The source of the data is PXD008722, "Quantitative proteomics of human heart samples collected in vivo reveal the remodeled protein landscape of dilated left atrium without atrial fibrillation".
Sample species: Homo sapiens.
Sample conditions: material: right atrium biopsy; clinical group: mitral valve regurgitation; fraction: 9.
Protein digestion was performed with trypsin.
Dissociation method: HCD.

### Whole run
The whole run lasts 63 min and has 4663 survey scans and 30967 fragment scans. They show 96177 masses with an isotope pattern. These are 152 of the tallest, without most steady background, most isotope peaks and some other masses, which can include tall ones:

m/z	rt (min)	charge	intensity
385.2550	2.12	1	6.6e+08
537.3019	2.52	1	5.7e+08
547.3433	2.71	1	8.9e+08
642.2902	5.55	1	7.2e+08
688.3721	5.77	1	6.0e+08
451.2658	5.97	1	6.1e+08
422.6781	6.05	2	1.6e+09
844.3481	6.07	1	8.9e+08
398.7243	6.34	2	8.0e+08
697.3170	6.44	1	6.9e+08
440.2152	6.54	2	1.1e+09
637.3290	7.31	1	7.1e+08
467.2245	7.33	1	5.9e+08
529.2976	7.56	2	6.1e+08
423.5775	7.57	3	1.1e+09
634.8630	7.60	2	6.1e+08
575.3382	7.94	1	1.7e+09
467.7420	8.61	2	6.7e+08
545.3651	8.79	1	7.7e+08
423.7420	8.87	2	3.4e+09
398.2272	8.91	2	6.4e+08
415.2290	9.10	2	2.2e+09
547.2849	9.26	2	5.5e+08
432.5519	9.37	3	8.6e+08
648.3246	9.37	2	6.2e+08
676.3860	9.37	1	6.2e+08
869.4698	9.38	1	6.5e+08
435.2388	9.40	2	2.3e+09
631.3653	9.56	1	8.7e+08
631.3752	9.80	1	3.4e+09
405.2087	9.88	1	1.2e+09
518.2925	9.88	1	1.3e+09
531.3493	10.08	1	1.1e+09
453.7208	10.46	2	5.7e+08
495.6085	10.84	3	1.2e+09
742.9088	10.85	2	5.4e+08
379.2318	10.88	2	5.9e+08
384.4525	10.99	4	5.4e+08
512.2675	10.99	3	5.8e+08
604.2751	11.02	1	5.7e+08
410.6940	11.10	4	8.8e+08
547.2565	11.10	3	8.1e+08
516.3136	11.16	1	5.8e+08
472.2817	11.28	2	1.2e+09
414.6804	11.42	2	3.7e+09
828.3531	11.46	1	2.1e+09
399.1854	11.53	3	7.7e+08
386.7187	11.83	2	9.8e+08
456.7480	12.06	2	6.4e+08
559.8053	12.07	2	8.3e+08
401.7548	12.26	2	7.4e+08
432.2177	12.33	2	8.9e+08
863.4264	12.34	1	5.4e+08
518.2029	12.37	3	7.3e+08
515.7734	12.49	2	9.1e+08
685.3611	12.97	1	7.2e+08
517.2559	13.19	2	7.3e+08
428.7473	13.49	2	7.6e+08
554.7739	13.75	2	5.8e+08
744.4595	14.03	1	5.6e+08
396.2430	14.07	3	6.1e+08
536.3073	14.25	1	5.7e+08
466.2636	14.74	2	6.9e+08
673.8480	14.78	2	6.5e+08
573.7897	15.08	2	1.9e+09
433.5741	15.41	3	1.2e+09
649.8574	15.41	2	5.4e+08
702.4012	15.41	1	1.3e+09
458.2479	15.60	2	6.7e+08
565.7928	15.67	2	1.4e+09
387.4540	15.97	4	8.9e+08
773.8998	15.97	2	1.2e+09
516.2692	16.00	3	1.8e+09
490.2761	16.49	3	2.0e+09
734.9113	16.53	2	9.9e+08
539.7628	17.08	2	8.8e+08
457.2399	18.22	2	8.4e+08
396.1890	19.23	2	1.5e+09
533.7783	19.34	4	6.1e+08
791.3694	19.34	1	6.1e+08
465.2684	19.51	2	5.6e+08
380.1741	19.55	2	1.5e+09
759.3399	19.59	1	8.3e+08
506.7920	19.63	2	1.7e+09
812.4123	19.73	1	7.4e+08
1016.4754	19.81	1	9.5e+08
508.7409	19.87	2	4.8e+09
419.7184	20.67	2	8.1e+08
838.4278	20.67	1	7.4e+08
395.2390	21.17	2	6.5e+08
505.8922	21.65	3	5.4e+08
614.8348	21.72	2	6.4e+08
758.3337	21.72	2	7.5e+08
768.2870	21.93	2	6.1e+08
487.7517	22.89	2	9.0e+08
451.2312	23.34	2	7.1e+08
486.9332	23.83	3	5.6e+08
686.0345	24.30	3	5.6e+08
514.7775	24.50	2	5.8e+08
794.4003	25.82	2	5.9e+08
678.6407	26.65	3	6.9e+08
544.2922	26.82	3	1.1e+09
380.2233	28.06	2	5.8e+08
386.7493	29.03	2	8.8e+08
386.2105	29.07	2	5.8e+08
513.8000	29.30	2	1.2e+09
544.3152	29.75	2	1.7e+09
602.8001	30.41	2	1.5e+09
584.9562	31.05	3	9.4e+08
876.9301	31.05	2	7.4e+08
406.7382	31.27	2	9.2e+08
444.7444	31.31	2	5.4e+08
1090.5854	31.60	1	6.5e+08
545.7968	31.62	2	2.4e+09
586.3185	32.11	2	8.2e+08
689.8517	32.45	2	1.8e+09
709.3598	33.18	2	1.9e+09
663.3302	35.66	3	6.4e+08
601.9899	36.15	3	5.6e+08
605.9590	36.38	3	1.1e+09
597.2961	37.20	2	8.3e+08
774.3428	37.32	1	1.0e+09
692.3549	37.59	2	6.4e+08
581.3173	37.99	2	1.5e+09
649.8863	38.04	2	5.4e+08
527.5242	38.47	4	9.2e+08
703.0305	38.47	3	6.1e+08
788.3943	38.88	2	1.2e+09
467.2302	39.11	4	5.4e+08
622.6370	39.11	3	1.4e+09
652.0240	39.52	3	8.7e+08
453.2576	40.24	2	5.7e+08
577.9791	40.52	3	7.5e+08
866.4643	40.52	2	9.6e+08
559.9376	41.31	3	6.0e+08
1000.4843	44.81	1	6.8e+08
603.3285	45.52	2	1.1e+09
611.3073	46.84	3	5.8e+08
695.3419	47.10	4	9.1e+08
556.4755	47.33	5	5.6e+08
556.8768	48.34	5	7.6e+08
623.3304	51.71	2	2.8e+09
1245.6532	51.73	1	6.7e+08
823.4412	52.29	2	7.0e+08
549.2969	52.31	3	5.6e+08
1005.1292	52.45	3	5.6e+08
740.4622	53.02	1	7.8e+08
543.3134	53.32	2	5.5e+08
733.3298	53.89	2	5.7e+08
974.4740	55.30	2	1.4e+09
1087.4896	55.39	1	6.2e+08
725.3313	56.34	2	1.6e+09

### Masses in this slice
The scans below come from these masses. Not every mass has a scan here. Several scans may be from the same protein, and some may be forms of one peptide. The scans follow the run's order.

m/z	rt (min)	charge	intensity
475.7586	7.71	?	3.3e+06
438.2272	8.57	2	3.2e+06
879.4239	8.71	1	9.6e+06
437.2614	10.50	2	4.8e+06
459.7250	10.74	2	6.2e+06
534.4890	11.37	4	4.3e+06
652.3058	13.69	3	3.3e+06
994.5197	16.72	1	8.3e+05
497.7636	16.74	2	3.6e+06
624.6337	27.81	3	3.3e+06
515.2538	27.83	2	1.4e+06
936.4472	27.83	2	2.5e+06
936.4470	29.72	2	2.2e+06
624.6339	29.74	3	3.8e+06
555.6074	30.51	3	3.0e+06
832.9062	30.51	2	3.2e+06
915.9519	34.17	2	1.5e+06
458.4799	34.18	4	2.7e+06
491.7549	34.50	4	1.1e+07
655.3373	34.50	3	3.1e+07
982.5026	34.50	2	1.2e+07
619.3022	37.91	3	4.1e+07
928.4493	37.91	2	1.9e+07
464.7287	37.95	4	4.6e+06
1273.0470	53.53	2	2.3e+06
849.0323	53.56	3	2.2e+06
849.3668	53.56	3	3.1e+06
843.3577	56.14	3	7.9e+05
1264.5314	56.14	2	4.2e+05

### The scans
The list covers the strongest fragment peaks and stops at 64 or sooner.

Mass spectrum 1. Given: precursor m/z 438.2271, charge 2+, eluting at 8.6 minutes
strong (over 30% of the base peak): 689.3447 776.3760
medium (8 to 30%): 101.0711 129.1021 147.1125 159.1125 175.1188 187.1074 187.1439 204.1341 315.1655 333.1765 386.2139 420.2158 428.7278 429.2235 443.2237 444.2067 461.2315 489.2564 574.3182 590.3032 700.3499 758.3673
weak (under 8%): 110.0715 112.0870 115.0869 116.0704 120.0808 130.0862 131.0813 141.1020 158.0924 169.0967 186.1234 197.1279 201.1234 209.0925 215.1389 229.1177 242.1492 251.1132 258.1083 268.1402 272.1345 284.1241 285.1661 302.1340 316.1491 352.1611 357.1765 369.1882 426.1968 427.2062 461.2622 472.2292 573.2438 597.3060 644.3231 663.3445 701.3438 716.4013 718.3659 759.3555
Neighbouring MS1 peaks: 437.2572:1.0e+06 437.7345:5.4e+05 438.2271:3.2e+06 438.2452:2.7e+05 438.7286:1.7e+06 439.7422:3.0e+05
What it could be:
#1 VSDLQQ[Deamidated]GK	0.99
Protein: Myomesin-2 (MYOM2, P54296)
Annotated peaks: 101.0711: Q immonium; 129.1021: y1-H2O; 130.0862: y1-NH3; 147.1125: y1; 159.1125: a2; 169.0967: b2-H2O; 186.1234: y2-H2O; 187.1074: b2; 201.1234: int(DL-CO); 204.1341: y2; 229.1177: int(DL); 242.1492: int(LQ); 258.1083: int(QQ[Deamidated]); 284.1241: b3-H2O; 302.1340: b3; 315.1655: y3-H2O; 316.1491: y3-NH3; 333.1765: y3; 357.1765: int(DLQ); 429.2235: p-H2O++; 443.2237: y4-H2O; 444.2067: y4-NH3; 461.2315: y4; 574.3182: y5; 689.3447: y6; 758.3673: y7-H2O; 759.3555: y7-NH3; 776.3760: y7

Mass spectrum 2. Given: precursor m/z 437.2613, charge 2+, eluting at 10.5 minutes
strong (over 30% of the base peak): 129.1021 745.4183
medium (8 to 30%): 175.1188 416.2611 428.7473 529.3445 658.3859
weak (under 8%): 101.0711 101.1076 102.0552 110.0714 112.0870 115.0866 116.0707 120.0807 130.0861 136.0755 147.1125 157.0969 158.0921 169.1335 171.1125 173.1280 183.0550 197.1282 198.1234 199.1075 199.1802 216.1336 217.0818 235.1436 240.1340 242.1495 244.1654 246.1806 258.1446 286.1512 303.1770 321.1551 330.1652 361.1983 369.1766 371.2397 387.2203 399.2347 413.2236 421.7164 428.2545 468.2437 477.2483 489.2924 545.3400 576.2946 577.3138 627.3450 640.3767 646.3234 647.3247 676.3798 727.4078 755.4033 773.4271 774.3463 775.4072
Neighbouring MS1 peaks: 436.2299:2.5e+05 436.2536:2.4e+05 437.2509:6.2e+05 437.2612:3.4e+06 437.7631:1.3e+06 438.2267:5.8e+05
What it could be:
#1 KSELLQR	0.99
Protein: E3 ubiquitin-protein ligase TRIM63 (TRIM63, Q969Q1)
Annotated peaks: 101.0711: Q immonium; 101.1076: a1; 102.0552: E immonium; 112.0870: R-NH3 immonium; 158.0921: y1-NH3; 175.1188: y1; 198.1234: b2-H2O; 199.1075: b2-NH3; 216.1336: b2; 217.0818: int(SE); 242.1495: int(LQ); 286.1512: y2-NH3; 303.1770: y2; 330.1652: int(SEL); 399.2347: y3-NH3; 416.2611: y3; 428.2545: p-H2O++; 428.7473: p-NH3++; 529.3445: y4; 640.3767: y5-H2O; 658.3859: y5; 727.4078: y6-H2O; 745.4183: y6

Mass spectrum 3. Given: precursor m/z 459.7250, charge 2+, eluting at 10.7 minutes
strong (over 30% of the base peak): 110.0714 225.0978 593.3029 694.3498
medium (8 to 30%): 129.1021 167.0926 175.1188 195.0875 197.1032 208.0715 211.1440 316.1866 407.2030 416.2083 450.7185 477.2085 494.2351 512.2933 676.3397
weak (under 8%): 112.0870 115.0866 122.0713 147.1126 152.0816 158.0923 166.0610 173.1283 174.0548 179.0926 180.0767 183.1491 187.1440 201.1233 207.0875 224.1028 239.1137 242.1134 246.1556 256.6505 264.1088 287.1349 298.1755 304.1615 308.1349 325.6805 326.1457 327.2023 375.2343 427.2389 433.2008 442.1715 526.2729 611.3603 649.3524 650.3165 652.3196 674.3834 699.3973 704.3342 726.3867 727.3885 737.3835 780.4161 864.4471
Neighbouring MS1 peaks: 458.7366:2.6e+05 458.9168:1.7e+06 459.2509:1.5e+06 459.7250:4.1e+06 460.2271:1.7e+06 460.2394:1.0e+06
What it could be:
#1 SHTVW[Trp->Kynurenin]ER	0.90
Protein: Myomesin-2 (MYOM2, P54296)
Annotated peaks: 110.0714: H immonium; 112.0870: R-NH3 immonium; 158.0923: y1-NH3; 173.1283: int(TV-CO); 175.1188: y1; 197.1032: a2; 201.1233: int(TV); 207.0875: b2-H2O; 225.0978: b2; 239.1137: int(HT); 287.1349: y2-NH3; 304.1615: y2; 308.1349: b3-H2O; 326.1457: b3; 407.2030: b4-H2O; 416.2083: y6++; 450.7185: p-H2O++; 477.2085: y3-NH3; 494.2351: y3; 593.3029: y4; 676.3397: y5-H2O; 694.3498: y5

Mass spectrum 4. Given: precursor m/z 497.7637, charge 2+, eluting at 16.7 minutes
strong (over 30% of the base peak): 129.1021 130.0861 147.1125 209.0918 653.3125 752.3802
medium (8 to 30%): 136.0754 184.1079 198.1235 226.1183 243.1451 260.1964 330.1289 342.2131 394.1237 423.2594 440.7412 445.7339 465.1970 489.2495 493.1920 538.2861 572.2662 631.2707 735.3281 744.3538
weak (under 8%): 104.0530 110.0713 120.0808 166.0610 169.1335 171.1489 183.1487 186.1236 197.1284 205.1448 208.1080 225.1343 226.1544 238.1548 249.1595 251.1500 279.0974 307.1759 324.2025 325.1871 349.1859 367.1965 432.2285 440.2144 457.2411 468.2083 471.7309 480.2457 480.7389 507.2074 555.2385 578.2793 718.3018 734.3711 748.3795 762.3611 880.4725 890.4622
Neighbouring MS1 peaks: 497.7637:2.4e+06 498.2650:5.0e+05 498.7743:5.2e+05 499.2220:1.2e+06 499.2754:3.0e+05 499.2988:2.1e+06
What it could be:
#1 NKVDDYIK	0.99
Protein: NEDD8-conjugating enzyme UBE2F (UBE2F, Q969M7)
Annotated peaks: 129.1021: y1-H2O; 130.0861: y1-NH3; 136.0754: Y immonium; 147.1125: y1; 225.1343: b2-H2O; 226.1183: b2-NH3; 243.1451: b2; 260.1964: y2; 279.0974: int(DY); 324.2025: b3-H2O; 325.1871: b3-NH3; 330.1289: int(VDD); 342.2131: b3; 394.1237: int(DDY); 423.2594: y3; 432.2285: y7-NH3++; 440.2144: b4-NH3; 440.7412: y7++; 457.2411: b4; 489.2495: p-NH3++; 493.1920: int(VDDY); 507.2074: int(DDYI); 538.2861: y4; 555.2385: b5-NH3; 572.2662: b5; 653.3125: y5; 718.3018: b6-NH3; 734.3711: y6-H2O; 735.3281: b6; 752.3802: y6; 880.4725: y7

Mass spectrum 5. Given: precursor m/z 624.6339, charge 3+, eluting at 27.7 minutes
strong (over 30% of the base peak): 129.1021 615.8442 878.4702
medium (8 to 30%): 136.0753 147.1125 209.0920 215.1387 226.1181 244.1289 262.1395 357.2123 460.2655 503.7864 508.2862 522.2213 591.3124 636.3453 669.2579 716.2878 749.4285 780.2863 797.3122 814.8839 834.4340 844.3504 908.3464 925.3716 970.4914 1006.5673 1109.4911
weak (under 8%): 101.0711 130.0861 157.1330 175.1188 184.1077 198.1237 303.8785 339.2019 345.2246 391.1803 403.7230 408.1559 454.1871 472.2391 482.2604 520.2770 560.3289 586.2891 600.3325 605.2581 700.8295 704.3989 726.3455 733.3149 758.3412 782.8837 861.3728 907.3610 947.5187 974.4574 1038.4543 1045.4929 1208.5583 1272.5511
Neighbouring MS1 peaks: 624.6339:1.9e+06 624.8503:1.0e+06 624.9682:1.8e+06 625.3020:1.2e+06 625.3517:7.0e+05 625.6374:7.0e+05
What it could be:
#1 DKLDKYAIQQM[Oxidation]MEDK	0.90
#2 DKLDKYAIQQMM[Oxidation]EDK	0.10
The peaks do not settle the modification site.
Protein: Myomesin-2 (MYOM2, P54296)
Annotated peaks (top candidate): 101.0711: Q immonium; 129.1021: y1-H2O; 130.0861: y1-NH3; 136.0753: Y immonium; 147.1125: y1; 226.1181: b2-H2O; 244.1289: b2; 262.1395: y2; 339.2019: b3-H2O; 357.2123: b3; 391.1803: y3; 454.1871: y7-H2O++; 472.2391: b4; 520.2770: int(LDKY); 522.2213: y4; 586.2891: y14+++; 600.3325: b5; 605.2581: y5-CH4SO; 669.2579: y5; 700.8295: y11++; 726.3455: y12-CH4SO++; 733.3149: y6-CH4SO; 758.3412: y12++; 780.2863: y6-NH3; 782.8837: y13-CH4SO++; 797.3122: y6; 814.8839: y13++; 834.4340: b7; 861.3728: y7-CH4SO; 907.3610: y7-H2O; 908.3464: y7-NH3; 925.3716: y7; 947.5187: b8; 974.4574: y8-CH4SO; 1038.4543: y8; 1045.4929: y9-CH4SO; 1109.4911: y9; 1208.5583: y10-CH4SO; 1272.5511: y10
Another precursor seems to contribute: ELKEIQYGIR, charge 2, m/z 624.85; its peaks: 175.1188: y1; 345.2246: y3; 508.2862: y4; 636.3453: y5; 749.4285: y6; 878.4702: y7; 1006.5673: y8

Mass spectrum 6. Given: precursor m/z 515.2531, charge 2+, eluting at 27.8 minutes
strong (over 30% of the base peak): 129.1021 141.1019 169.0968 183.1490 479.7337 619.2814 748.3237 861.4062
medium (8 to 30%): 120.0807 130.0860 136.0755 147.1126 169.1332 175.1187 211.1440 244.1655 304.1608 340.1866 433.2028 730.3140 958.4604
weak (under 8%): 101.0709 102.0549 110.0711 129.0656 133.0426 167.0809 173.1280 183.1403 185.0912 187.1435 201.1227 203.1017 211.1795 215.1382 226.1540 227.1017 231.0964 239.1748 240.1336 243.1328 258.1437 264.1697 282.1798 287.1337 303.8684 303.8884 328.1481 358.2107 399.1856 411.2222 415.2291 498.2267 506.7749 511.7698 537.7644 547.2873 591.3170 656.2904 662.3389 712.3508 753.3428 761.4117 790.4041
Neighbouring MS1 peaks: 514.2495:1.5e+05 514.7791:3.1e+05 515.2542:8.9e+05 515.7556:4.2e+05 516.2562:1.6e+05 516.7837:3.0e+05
What it could be:
#1 APIQ[Deamidated]WEER	0.99
Protein: Isocitrate dehydrogenase [NAD] subunit alpha, mitochondrial (IDH3A, P50213)
Annotated peaks: 102.0549: E immonium; 141.1019: a2; 169.0968: b2; 175.1187: y1; 183.1490: int(PI-CO); 211.1440: int(PI); 215.1382: int(IQ[Deamidated]-CO); 243.1328: int(IQ[Deamidated]); 264.1697: b3-H2O; 282.1798: b3; 287.1337: y2-NH3; 304.1608: y2; 340.1866: int(PIQ[Deamidated]); 411.2222: b4; 433.2028: y3; 479.7337: y7++; 619.2814: y4; 730.3140: y5-H2O; 748.3237: y5; 861.4062: y6; 958.4604: y7

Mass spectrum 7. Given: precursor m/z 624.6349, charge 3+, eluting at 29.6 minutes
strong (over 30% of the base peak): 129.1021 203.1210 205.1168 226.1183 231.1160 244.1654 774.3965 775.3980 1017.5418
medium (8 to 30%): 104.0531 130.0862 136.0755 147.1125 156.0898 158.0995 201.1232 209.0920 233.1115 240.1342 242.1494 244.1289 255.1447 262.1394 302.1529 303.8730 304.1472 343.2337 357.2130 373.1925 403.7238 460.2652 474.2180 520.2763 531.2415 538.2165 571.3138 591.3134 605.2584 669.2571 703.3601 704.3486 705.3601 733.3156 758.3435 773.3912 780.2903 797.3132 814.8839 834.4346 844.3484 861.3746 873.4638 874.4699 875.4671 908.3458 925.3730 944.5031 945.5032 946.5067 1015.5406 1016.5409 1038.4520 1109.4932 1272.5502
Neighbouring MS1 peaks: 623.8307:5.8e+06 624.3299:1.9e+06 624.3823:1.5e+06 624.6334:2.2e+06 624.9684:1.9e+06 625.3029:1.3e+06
The same precursor as scan 5, but 2 min later. A modification may sit on another residue here, which would move the fragments between the two sites. Recurring here: that scan's y5, y6, y7, y8, y9, y10, y12++ and y13++.
What it could be:
#1 DKLDKYAIQQMM[Oxidation]EDK	0.95
Protein: Myomesin-2 (MYOM2, P54296)
Annotated peaks: 104.0531: M immonium; 129.1021: y1-H2O; 130.0862: y1-NH3; 136.0755: Y immonium; 147.1125: y1; 226.1183: b2-H2O; 244.1289: b2; 262.1394: y2; 357.2130: b3; 373.1925: b6-H2O++; 474.2180: y4-CH4SO; 520.2763: int(LDKY); 538.2165: y4; 605.2584: y5-CH4SO; 669.2571: y5; 733.3156: y6-CH4SO; 758.3435: y12++; 780.2903: y6-NH3; 797.3132: y6; 814.8839: y13++; 834.4346: b7; 861.3746: y7-CH4SO; 908.3458: y7-NH3; 925.3730: y7; 1038.4520: y8; 1109.4932: y9; 1272.5502: y10

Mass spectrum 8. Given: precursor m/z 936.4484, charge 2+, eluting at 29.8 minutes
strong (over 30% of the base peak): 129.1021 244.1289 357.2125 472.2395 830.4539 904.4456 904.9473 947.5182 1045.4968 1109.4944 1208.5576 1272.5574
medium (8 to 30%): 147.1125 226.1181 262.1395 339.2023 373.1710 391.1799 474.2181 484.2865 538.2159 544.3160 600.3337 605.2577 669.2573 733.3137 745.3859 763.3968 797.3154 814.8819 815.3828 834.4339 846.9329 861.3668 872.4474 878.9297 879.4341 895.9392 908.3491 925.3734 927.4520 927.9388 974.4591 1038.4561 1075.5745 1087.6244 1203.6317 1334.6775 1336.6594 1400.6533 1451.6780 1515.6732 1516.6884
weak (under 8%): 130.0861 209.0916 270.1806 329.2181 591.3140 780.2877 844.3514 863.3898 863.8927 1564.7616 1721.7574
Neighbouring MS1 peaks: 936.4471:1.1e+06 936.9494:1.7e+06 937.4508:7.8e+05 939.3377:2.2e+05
Same neutral mass as scan 7, at another charge and at about the same time. Recurring here: that scan's y4, y5, y6, y7, y8, y9, y10 and y13++.
What it could be:
#1 DKLDKYAIQQMM[Oxidation]EDK	0.99
Protein: Myomesin-2 (MYOM2, P54296)
Annotated peaks: 129.1021: y1-H2O; 130.0861: y1-NH3; 147.1125: y1; 226.1181: b2-H2O; 244.1289: b2; 262.1395: y2; 329.2181: a3; 339.2023: b3-H2O; 357.2125: b3; 373.1710: y3-H2O; 391.1799: y3; 472.2395: b4; 474.2181: y4-CH4SO; 538.2159: y4; 600.3337: b5; 605.2577: y5-CH4SO; 669.2573: y5; 733.3137: y6-CH4SO; 745.3859: b6-H2O; 763.3968: b6; 780.2877: y6-NH3; 797.3154: y6; 814.8819: y13++; 815.3828: y13++ iso1; 834.4339: b7; 846.9329: y14-CH4SO++; 863.3898: b14++; 863.8927: b14++ iso1; 878.9297: y14++; 879.4341: y14++ iso1; 904.4456: p-CH4SO++; 904.9473: p-CH4SO++ iso1; 908.3491: y7-NH3; 925.3734: y7; 927.9388: p-NH3++; 947.5182: b8; 974.4591: y8-CH4SO; 1038.4561: y8; 1045.4968: y9-CH4SO; 1075.5745: b9; 1109.4944: y9; 1203.6317: b10; 1208.5576: y10-CH4SO; 1272.5574: y10; 1334.6775: b11; 1336.6594: y11-CH4SO; 1400.6533: y11; 1451.6780: y12-CH4SO; 1515.6732: y12; 1516.6884: y12 iso1; 1564.7616: y13-CH4SO

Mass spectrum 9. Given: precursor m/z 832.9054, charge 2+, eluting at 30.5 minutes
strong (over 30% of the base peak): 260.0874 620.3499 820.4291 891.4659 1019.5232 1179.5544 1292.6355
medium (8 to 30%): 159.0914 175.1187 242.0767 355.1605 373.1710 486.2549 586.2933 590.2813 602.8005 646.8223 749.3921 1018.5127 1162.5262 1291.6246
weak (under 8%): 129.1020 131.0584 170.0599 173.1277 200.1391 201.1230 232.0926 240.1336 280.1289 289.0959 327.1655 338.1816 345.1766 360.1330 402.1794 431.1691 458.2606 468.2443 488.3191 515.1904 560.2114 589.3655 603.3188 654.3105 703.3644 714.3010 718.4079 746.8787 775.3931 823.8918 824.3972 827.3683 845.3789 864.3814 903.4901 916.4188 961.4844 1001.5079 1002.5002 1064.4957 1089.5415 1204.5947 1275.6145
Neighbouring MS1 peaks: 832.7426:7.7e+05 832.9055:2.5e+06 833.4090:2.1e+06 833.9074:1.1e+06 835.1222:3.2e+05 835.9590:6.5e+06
What it could be:
#1 DGSLIC[Carbamidomethyl]QAAEPGKYR	0.99
Protein: Myomesin-2 (MYOM2, P54296)
Annotated peaks: 173.1277: int(SL-CO); 175.1187: y1; 201.1230: int(SL); 232.0926: a3; 242.0767: b3-H2O; 260.0874: b3; 289.0959: int(C[Carbamidomethyl]Q); 338.1816: y2; 345.1766: a4; 355.1605: b4-H2O; 360.1330: int(C[Carbamidomethyl]QA); 373.1710: b4; 402.1794: int(IC[Carbamidomethyl]Q); 431.1691: int(C[Carbamidomethyl]QAA); 458.2606: a5; 468.2443: b5-H2O; 486.2549: b5; 590.2813: y10++; 603.3188: y5-NH3; 620.3499: y5; 646.8223: y11++; 703.3644: y12++; 746.8787: y13++; 749.3921: y6; 775.3931: y14++; 820.4291: y7; 823.8918: p-H2O++; 824.3972: p-NH3++; 827.3683: b8-H2O; 845.3789: b8; 891.4659: y8; 916.4188: b9; 1001.5079: y9-H2O; 1002.5002: y9-NH3; 1019.5232: y9; 1162.5262: y10-NH3; 1179.5544: y10; 1275.6145: y11-NH3; 1292.6355: y11

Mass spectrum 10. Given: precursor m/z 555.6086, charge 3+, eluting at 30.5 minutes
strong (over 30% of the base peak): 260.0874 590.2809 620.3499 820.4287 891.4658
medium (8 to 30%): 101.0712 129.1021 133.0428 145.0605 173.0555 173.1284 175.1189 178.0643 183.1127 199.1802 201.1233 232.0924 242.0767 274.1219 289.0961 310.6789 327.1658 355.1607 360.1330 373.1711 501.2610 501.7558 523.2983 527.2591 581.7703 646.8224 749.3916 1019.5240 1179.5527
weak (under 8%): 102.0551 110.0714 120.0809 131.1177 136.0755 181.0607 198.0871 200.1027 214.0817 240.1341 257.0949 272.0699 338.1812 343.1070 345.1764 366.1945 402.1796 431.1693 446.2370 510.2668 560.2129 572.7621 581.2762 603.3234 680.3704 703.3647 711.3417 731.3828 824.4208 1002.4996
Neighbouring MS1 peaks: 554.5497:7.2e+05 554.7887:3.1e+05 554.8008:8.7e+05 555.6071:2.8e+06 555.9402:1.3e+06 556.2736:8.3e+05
Same neutral mass as scan 9, in a different charge state and at about the same time. Recurring here: scan 9's y6, y7, y8, y9, y10, y10++, y11++ and y12++.
What it could be:
#1 DGSLIC[Carbamidomethyl]QAAEPGKYR	0.99
Protein: Myomesin-2 (MYOM2, P54296)
Annotated peaks: 101.0712: Q immonium; 102.0551: E immonium; 133.0428: C(cam) immonium; 136.0755: Y immonium; 145.0605: a2; 173.0555: b2; 173.1284: int(SL-CO); 175.1189: y1; 183.1127: int(SL-H2O); 200.1027: int(QA); 201.1233: int(SL); 232.0924: a3; 242.0767: b3-H2O; 260.0874: b3; 274.1219: int(IC[Carbamidomethyl]); 289.0961: int(C[Carbamidomethyl]Q); 310.6789: y5++; 338.1812: y2; 345.1764: a4; 355.1607: b4-H2O; 360.1330: int(C[Carbamidomethyl]QA); 366.1945: y6-H2O++; 373.1711: b4; 402.1796: int(IC[Carbamidomethyl]Q); 431.1693: int(C[Carbamidomethyl]QAA); 446.2370: y8++; 501.2610: y9-H2O++; 501.7558: y9-NH3++; 510.2668: y9++; 523.2983: y4; 581.2762: y10-H2O++; 581.7703: y10-NH3++; 590.2809: y10++; 603.3234: y5-NH3; 620.3499: y5; 646.8224: y11++; 703.3647: y12++; 731.3828: y6-H2O; 749.3916: y6; 820.4287: y7; 891.4658: y8; 1002.4996: y9-NH3; 1019.5240: y9; 1179.5527: y10

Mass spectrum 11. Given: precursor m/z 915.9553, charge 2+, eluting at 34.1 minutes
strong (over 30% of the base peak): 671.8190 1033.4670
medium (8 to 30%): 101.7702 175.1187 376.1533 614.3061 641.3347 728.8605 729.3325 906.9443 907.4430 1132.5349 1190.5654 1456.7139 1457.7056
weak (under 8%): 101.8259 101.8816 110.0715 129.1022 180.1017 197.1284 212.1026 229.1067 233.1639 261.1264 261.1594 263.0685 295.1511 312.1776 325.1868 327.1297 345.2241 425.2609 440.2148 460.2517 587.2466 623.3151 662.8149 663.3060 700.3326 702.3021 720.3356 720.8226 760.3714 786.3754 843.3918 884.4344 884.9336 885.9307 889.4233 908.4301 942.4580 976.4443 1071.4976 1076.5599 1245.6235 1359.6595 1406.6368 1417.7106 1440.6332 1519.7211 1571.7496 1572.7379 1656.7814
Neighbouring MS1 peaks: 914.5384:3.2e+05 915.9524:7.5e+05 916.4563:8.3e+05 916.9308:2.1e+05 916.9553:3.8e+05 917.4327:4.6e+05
What it could be:
#1 FIIN[Deamidated]DREVSDSEIHR	0.99
Protein: Myomesin-2 (MYOM2, P54296)
Annotated peaks: 110.0715: H immonium; 175.1187: y1; 233.1639: a2; 261.1594: b2; 295.1511: y2-NH3; 312.1776: y2; 425.2609: y3; 614.3061: y10++; 641.3347: y5; 662.8149: y11-H2O++; 663.3060: y11-NH3++; 671.8190: y11++; 720.8226: y12-NH3++; 729.3325: y12++; 760.3714: b13++; 843.3918: y7; 906.9443: p-H2O++; 907.4430: p-NH3++; 942.4580: y8; 1071.4976: y9; 1190.5654: b10; 1406.6368: b12; 1440.6332: y12-NH3; 1519.7211: b13; 1656.7814: b14

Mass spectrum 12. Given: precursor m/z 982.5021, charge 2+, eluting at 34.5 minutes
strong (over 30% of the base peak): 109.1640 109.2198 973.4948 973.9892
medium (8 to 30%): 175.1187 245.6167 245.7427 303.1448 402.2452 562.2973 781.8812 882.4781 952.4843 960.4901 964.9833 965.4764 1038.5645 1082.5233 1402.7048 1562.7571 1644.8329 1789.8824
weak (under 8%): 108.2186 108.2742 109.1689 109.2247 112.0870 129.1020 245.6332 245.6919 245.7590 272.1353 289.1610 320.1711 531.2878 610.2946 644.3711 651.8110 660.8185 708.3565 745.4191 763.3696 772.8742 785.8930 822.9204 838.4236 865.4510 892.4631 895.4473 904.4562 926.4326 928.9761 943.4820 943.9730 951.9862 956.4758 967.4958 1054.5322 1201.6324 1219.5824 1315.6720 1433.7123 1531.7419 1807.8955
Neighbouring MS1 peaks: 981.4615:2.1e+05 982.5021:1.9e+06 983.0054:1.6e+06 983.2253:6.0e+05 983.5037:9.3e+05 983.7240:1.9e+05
What it could be:
#1 YRIESNYGVHTLEINR	0.99
Protein: Myomesin-2 (MYOM2, P54296)
Annotated peaks: 112.0870: R-NH3 immonium; 175.1187: y1; 272.1353: y2-NH3; 289.1610: y2; 303.1448: b2-NH3; 320.1711: b2; 402.2452: y3; 531.2878: y4; 562.2973: b4; 610.2946: b10++; 644.3711: y5; 651.8110: b11-H2O++; 660.8185: b11++; 708.3565: b12-H2O++; 745.4191: y6; 763.3696: b6; 772.8742: b13-H2O++; 781.8812: b13++; 822.9204: y14++; 838.4236: b14++; 865.4510: y7-NH3; 882.4781: y7; 892.4631: y15-NH3++; 895.4473: b15++; 926.4326: b7; 973.4948: p-H2O++; 973.9892: p-NH3++; 1038.5645: y9; 1054.5322: a9; 1082.5233: b9; 1201.6324: y10; 1219.5824: b10; 1315.6720: y11; 1402.7048: y12; 1433.7123: b12; 1531.7419: y13; 1562.7571: b13; 1644.8329: y14; 1789.8824: b15

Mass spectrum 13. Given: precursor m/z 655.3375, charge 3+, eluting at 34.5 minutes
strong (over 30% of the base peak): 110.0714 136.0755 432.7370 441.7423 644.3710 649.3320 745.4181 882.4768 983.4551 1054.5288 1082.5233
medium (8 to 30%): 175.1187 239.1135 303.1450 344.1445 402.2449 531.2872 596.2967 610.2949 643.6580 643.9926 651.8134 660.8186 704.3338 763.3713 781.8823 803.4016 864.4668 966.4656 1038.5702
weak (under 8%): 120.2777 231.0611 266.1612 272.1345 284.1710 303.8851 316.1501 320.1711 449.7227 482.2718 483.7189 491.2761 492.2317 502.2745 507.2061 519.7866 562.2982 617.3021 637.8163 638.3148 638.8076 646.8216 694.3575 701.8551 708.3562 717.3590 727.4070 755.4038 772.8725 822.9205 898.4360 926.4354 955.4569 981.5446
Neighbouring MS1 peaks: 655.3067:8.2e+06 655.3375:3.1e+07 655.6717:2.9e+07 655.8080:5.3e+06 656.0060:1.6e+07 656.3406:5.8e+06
The same neutral mass as scan 12, at another charge and at about the same time. The peaks in common include scan 12's y1, y3, y4, y5, y6, y7, y9 and y14++.
What it could be:
#1 YRIESNYGVHTLEINR	0.99
Protein: Myomesin-2 (MYOM2, P54296)
Annotated peaks: 110.0714: H immonium; 136.0755: Y immonium; 175.1187: y1; 239.1135: int(HT); 272.1345: y2-NH3; 303.1450: b2-NH3; 320.1711: b2; 402.2449: y3; 432.7370: y7-H2O++; 441.7423: y7++; 482.2718: y8-H2O++; 483.7189: b8-NH3++; 491.2761: y8++; 492.2317: b8++; 519.7866: y9++; 531.2872: y4; 562.2982: b4; 610.2949: b10++; 644.3710: y5; 649.3320: b5; 651.8134: b11-H2O++; 660.8186: b11++; 701.8551: y12++; 708.3562: b12-H2O++; 717.3590: b12++; 727.4070: y6-H2O; 745.4181: y6; 763.3713: b6; 772.8725: b13-H2O++; 781.8823: b13++; 822.9205: y14++; 864.4668: y7-H2O; 882.4768: y7; 898.4360: a7; 926.4354: b7; 955.4569: a8; 981.5446: y8; 983.4551: b8; 1038.5702: y9; 1054.5288: a9; 1082.5233: b9
Another precursor seems to contribute: DDLYVSDAFHK, charge 2, m/z 655.31; its peaks: 231.0611: b2; 284.1710: y2; 344.1445: b3; 502.2745: y4; 507.2061: b4; 617.3021: y5; 704.3338: y6; 803.4016: y7; 966.4656: y8

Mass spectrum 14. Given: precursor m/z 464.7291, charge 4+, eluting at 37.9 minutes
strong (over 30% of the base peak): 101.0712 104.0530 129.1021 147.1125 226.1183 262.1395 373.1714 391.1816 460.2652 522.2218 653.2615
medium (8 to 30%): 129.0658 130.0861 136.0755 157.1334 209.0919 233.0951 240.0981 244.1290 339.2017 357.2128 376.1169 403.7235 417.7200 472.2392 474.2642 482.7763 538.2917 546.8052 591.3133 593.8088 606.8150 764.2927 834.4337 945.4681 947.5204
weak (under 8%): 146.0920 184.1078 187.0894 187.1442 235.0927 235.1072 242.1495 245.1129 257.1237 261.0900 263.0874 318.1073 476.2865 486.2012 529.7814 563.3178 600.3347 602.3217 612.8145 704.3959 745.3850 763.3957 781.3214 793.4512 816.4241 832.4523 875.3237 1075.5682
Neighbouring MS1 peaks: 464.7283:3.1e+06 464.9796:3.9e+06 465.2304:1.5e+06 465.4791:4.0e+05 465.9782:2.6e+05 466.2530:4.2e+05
Against scan 5, this peptide measures about 15.99 Da lighter. Shared peaks include that scan's b4, b5, b7, b8, y1, y2, y3 and y4. Moved by the same mass: that scan's y5 to 653.2615, y6 to 781.3214.
What it could be:
#1 DKLDKYAIQQMMEDK	0.99
Protein: Myomesin-2 (MYOM2, P54296)
Annotated peaks: 101.0712: Q immonium; 104.0530: M immonium; 129.1021: y1-H2O; 130.0861: y1-NH3; 136.0755: Y immonium; 147.1125: y1; 187.0894: y3-H2O++; 226.1183: b2-H2O; 233.0951: int(ME-CO); 235.0927: int(MM-CO); 235.1072: int(YA); 242.1495: int(IQ); 244.1290: b2; 245.1129: y2-NH3; 257.1237: int(QQ); 261.0900: int(ME); 262.1395: y2; 263.0874: int(MM); 339.2017: b3-H2O; 357.2128: b3; 373.1714: y3-H2O; 376.1169: int(MED); 391.1816: y3; 417.7200: b7++; 472.2392: b4; 474.2642: b8++; 476.2865: int(KYAI); 522.2218: y4; 529.7814: b9-NH3++; 538.2917: b9++; 593.8088: b10-NH3++; 600.3347: b5; 602.3217: b10++; 653.2615: y5; 745.3850: b6-H2O; 763.3957: b6; 764.2927: y6-NH3; 781.3214: y6; 816.4241: b7-H2O; 834.4337: b7; 947.5204: b8; 1075.5682: b9

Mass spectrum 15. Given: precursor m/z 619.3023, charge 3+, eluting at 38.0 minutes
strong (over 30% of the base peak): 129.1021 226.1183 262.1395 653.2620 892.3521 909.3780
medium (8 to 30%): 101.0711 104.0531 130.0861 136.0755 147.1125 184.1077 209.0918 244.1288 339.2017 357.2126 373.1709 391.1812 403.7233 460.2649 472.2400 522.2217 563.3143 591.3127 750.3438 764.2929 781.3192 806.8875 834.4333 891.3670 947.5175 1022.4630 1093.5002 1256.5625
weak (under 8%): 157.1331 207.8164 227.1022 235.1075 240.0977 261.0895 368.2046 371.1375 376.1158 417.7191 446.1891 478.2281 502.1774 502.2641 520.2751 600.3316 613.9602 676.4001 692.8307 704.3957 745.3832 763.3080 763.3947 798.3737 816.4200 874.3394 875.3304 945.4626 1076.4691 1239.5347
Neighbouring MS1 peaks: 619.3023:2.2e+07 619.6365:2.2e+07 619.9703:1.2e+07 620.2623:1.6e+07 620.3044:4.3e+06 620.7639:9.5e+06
The same neutral mass as scan 14, at another charge and at about the same time. Shared peaks include that scan's b7++, b8, y1, y2, y3, y4, y5 and y6.
What it could be:
#1 DKLDKYAIQQMMEDK	0.99
Protein: Myomesin-2 (MYOM2, P54296)
Annotated peaks: 101.0711: Q immonium; 104.0531: M immonium; 129.1021: y1-H2O; 130.0861: y1-NH3; 136.0755: Y immonium; 147.1125: y1; 226.1183: b2-H2O; 227.1022: b2-NH3; 235.1075: int(YA); 244.1288: b2; 261.0895: int(ME); 262.1395: y2; 339.2017: b3-H2O; 357.2126: b3; 373.1709: y3-H2O; 376.1158: int(MED); 391.1812: y3; 417.7191: b7++; 446.1891: y7-H2O++; 472.2400: b4; 478.2281: int(DKYA); 520.2751: int(LDKY); 522.2217: y4; 600.3316: b5; 653.2620: y5; 692.8307: y11++; 745.3832: b6-H2O; 750.3438: y12++; 763.3080: y6-H2O; 763.3947: b6; 764.2929: y6-NH3; 781.3192: y6; 798.3737: y13-NH3++; 806.8875: y13++; 816.4200: b7-H2O; 834.4333: b7; 891.3670: y7-H2O; 892.3521: y7-NH3; 909.3780: y7; 947.5175: b8; 1022.4630: y8; 1076.4691: y9-NH3; 1093.5002: y9; 1239.5347: y10-NH3; 1256.5625: y10

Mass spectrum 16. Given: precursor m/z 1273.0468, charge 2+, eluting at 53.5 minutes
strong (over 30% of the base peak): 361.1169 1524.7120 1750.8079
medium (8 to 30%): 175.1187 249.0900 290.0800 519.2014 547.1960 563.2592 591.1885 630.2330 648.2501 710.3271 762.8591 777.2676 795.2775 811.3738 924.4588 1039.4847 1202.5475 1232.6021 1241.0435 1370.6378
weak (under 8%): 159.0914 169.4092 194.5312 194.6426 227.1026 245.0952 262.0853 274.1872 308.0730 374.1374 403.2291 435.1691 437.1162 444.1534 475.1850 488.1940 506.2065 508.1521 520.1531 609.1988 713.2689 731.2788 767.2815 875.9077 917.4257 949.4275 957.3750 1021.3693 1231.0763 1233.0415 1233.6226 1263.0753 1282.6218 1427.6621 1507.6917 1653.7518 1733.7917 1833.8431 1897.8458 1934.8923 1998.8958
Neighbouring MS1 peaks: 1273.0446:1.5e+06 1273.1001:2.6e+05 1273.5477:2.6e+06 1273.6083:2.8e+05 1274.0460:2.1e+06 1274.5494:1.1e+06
What it could be:
#1 C[Carbamidomethyl]EAWTM[Oxidation]PEPGPAYDLTFC[Carbamidomethyl]EVR	0.99
Protein: Myomesin-2 (MYOM2, P54296)
Annotated peaks: 159.0914: W immonium; 175.1187: y1; 227.1026: int(PE); 245.0952: int(M[Oxidation]P); 249.0900: int(TM[Oxidation]); 262.0853: a2; 274.1872: y2; 290.0800: b2; 361.1169: b3; 374.1374: int(M[Oxidation]PE); 403.2291: y3; 435.1691: int(WTM[Oxidation]); 475.1850: int(TM[Oxidation]PE); 506.2065: int(AWTM[Oxidation]); 519.2014: a4; 547.1960: b4; 563.2592: y4; 630.2330: b5-H2O; 710.3271: y5; 731.2788: b6-CH4SO; 762.8591: y13++; 767.2815: a6; 777.2676: b6-H2O; 795.2775: b6; 811.3738: y6; 875.9077: y15++; 917.4257: y16-CH4SO++; 924.4588: y7; 949.4275: y16++; 957.3750: b8-CH4SO; 1021.3693: b8; 1039.4847: y8; 1202.5475: y9; 1241.0435: p-CH4SO++; 1370.6378: y11; 1427.6621: y12; 1507.6917: y13-NH3; 1524.7120: y13; 1653.7518: y14; 1733.7917: y15-NH3; 1750.8079: y15; 1833.8431: y16-CH4SO; 1897.8458: y16; 1934.8923: y17-CH4SO; 1998.8958: y17

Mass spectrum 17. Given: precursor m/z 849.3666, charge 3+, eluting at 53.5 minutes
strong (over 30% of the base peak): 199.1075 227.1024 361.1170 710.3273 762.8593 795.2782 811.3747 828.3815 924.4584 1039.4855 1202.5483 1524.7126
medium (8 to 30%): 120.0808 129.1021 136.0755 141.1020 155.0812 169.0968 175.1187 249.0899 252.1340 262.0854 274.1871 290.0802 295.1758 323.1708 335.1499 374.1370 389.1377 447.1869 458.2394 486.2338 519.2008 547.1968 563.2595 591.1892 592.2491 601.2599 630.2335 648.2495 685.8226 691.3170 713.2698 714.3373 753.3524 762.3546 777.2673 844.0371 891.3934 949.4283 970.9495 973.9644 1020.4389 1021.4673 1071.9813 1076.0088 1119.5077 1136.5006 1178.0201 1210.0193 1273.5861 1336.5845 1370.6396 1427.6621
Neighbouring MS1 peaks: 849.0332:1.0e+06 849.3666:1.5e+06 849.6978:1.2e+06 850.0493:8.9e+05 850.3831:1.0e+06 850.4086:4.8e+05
What it could be:
#1 C[Carbamidomethyl]EAWTM[Oxidation]PEPGPAYDLTFC[Carbamidomethyl]EVR selected as M+1	0.99
Protein: Myomesin-2 (MYOM2, P54296)
Annotated peaks: 120.0808: F immonium; 136.0755: Y immonium; 141.1020: int(PA-CO); 155.0812: int(PG); 169.0968: int(PA); 175.1187: y1; 199.1075: int(PE-CO); 227.1024: int(PE); 249.0899: int(TM[Oxidation]); 252.1340: int(PGP); 262.0854: a2; 274.1871: y2; 290.0802: b2; 323.1708: int(PGPA); 361.1170: b3; 374.1370: int(M[Oxidation]PE); 447.1869: int(PAYD); 486.2338: int(PGPAY); 519.2008: a4; 547.1968: b4; 563.2595: y4; 601.2599: int(PGPAYD); 630.2335: b5-H2O; 648.2495: b5; 685.8226: y11++; 710.3273: y5; 714.3373: y12++; 762.8593: y13++; 777.2673: b6-H2O; 795.2782: b6; 811.3747: y6; 924.4584: y7; 949.4283: y16++; 1021.4673: y8-H2O; 1039.4855: y8; 1119.5077: y19-H2O++; 1202.5483: y9; 1273.5861: y10; 1370.6396: y11; 1427.6621: y12; 1524.7126: y13

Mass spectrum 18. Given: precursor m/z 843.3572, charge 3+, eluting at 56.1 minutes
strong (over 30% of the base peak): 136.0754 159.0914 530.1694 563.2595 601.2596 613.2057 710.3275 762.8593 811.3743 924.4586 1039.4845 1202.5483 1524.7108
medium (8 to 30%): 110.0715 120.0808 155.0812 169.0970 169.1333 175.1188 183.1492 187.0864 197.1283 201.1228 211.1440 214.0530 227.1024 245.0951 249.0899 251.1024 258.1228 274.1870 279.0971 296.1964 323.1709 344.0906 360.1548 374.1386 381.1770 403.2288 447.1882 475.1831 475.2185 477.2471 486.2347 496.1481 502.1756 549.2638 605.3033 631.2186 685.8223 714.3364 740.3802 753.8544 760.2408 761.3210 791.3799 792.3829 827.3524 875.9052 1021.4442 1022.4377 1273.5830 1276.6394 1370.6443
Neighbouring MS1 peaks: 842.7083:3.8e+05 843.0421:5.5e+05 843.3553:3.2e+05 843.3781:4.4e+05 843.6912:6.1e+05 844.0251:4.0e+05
Against scan 16, this peptide measures about 17.03 Da lighter. The peaks in common include that scan's y6, y7, y8, y9, y11, y13, y13++ and y15++. Shifted by that mass: that scan's b3 to 344.0906, b4 to 530.1694.
What it could be:
#1 C[Pyro-carbamidomethyl]EAWTM[Oxidation]PEPGPAYDLTFC[Carbamidomethyl]EVR	0.70
#2 other	0.30
Protein: Myomesin-2 (MYOM2, P54296), if the peptide is right
Annotated peaks: 120.0808: F immonium; 136.0754: Y immonium; 155.0812: int(PG); 159.0914: W immonium; 169.0970: int(PA); 175.1188: y1; 227.1024: int(PE); 245.0951: int(M[Oxidation]P); 249.0899: int(TM[Oxidation]); 251.1024: int(YD-CO); 258.1228: int(AW); 274.1870: y2; 279.0971: int(YD); 323.1709: int(PGPA); 344.0906: b3; 374.1386: int(M[Oxidation]PE); 381.1770: int(PEPG); 403.2288: y3; 447.1882: int(PAYD); 475.1831: int(TM[Oxidation]PE); 486.2347: int(PGPAY); 502.1756: a4; 530.1694: b4; 549.2638: int(PEPGPA); 563.2595: y4; 601.2596: int(PGPAYD); 613.2057: b5-H2O; 631.2186: b5; 685.8223: y11++; 710.3275: y5; 714.3364: y12++; 753.8544: y13-H2O++; 760.2408: b6-H2O; 762.8593: y13++; 811.3743: y6; 875.9052: y15++; 924.4586: y7; 1039.4845: y8; 1202.5483: y9; 1273.5830: y10; 1370.6443: y11; 1524.7108: y13

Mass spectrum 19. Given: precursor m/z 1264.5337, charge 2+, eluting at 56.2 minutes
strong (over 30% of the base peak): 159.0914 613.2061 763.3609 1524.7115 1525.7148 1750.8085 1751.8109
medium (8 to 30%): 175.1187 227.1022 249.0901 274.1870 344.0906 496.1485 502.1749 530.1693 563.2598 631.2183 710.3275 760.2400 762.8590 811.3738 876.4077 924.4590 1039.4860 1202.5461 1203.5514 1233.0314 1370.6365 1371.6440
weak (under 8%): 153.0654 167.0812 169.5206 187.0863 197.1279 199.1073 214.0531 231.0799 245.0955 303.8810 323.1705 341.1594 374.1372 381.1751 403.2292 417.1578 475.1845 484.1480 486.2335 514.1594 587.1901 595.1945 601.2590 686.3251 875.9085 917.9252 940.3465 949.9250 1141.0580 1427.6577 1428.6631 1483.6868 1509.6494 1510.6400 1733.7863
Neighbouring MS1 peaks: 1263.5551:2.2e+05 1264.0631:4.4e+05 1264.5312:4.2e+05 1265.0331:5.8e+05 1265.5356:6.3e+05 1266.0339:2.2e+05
Relative to scan 16, the neutral mass is about 17.03 Da lighter. Shared peaks include that scan's y8, y9, y11, y12, y13, y13++, y15 and y15++. Moved by the same mass: that scan's b3 to 344.0906, b4 to 530.1693.
What it could be:
#1 C[Pyro-carbamidomethyl]EAWTM[Oxidation]PEPGPAYDLTFC[Carbamidomethyl]EVR	0.70
#2 other	0.30
Protein: Myomesin-2 (MYOM2, P54296), if the peptide is right
Annotated peaks: 159.0914: W immonium; 175.1187: y1; 199.1073: int(PE-CO); 227.1022: int(PE); 231.0799: int(TM[Oxidation]-H2O); 245.0955: int(M[Oxidation]P); 249.0901: int(TM[Oxidation]); 274.1870: y2; 323.1705: int(PGPA); 344.0906: b3; 374.1372: int(M[Oxidation]PE); 381.1751: int(PEPG); 403.2292: y3; 475.1845: int(TM[Oxidation]PE); 486.2335: int(PGPAY); 502.1749: a4; 530.1693: b4; 563.2598: y4; 601.2590: int(PGPAYD); 613.2061: b5-H2O; 631.2183: b5; 710.3275: y5; 760.2400: b6-H2O; 762.8590: y13++; 763.3609: y13++ iso1; 811.3738: y6; 875.9085: y15++; 924.4590: y7; 940.3465: b8-CH4SO; 1039.4860: y8; 1202.5461: y9; 1203.5514: y9 iso1; 1370.6365: y11; 1371.6440: y11 iso1; 1427.6577: y12; 1428.6631: y12 iso1; 1524.7115: y13; 1525.7148: y13 iso1; 1733.7863: y15-NH3; 1750.8085: y15

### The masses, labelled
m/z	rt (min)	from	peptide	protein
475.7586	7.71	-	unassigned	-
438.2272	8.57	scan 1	VSDLQQ[Deamidated]GK	MYOM2
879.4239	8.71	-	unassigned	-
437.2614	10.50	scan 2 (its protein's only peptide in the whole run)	KSELLQR	TRIM63 (rests on one peptide)
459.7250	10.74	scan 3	SHTVW[Trp->Kynurenin]ER	MYOM2
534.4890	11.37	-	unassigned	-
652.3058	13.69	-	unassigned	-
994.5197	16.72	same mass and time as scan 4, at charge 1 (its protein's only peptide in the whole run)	NKVDDYIK	UBE2F (rests on one peptide)
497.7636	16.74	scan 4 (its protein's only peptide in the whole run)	NKVDDYIK	UBE2F (rests on one peptide)
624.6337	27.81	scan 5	DKLDKYAIQQM[Oxidation]MEDK (site uncertain)	MYOM2
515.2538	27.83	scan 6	APIQ[Deamidated]WEER	IDH3A
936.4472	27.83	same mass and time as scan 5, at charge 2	DKLDKYAIQQM[Oxidation]MEDK (site uncertain)	MYOM2
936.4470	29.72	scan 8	DKLDKYAIQQMM[Oxidation]EDK	MYOM2
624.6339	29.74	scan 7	DKLDKYAIQQMM[Oxidation]EDK	MYOM2
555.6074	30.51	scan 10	DGSLIC[Carbamidomethyl]QAAEPGKYR	MYOM2
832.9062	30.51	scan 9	DGSLIC[Carbamidomethyl]QAAEPGKYR	MYOM2
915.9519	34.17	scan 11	FIIN[Deamidated]DREVSDSEIHR	MYOM2
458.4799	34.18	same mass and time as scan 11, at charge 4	FIIN[Deamidated]DREVSDSEIHR	MYOM2
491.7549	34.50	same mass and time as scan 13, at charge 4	YRIESNYGVHTLEINR	MYOM2
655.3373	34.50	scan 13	YRIESNYGVHTLEINR	MYOM2
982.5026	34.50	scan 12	YRIESNYGVHTLEINR	MYOM2
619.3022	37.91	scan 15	DKLDKYAIQQMMEDK	MYOM2
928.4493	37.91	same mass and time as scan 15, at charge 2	DKLDKYAIQQMMEDK	MYOM2
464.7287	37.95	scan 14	DKLDKYAIQQMMEDK	MYOM2
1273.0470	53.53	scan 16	C[Carbamidomethyl]EAWTM[Oxidation]PEPGPAYDLTFC[Carbamidomethyl]EVR	MYOM2
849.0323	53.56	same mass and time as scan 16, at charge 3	C[Carbamidomethyl]EAWTM[Oxidation]PEPGPAYDLTFC[Carbamidomethyl]EVR	MYOM2
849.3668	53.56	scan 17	C[Carbamidomethyl]EAWTM[Oxidation]PEPGPAYDLTFC[Carbamidomethyl]EVR selected as M+1	MYOM2
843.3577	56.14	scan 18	C[Pyro-carbamidomethyl]EAWTM[Oxidation]PEPGPAYDLTFC[Carbamidomethyl]EVR (uncertain)	MYOM2, if the peptide is right
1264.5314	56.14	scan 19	C[Pyro-carbamidomethyl]EAWTM[Oxidation]PEPGPAYDLTFC[Carbamidomethyl]EVR (uncertain)	MYOM2, if the peptide is right

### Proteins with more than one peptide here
- Scans 1, 3, 5, 7, 8, 9, 10, 11, 12, 13, 14, 15, 16 and 17: 7 peptides of Myomesin-2 (MYOM2, P54296). These scans cover residues 124-138, 162-168, 190-218, 805-825, 874-881 and 1049-1063 of its 1465 residues. Scans 18 and 19 may belong here too.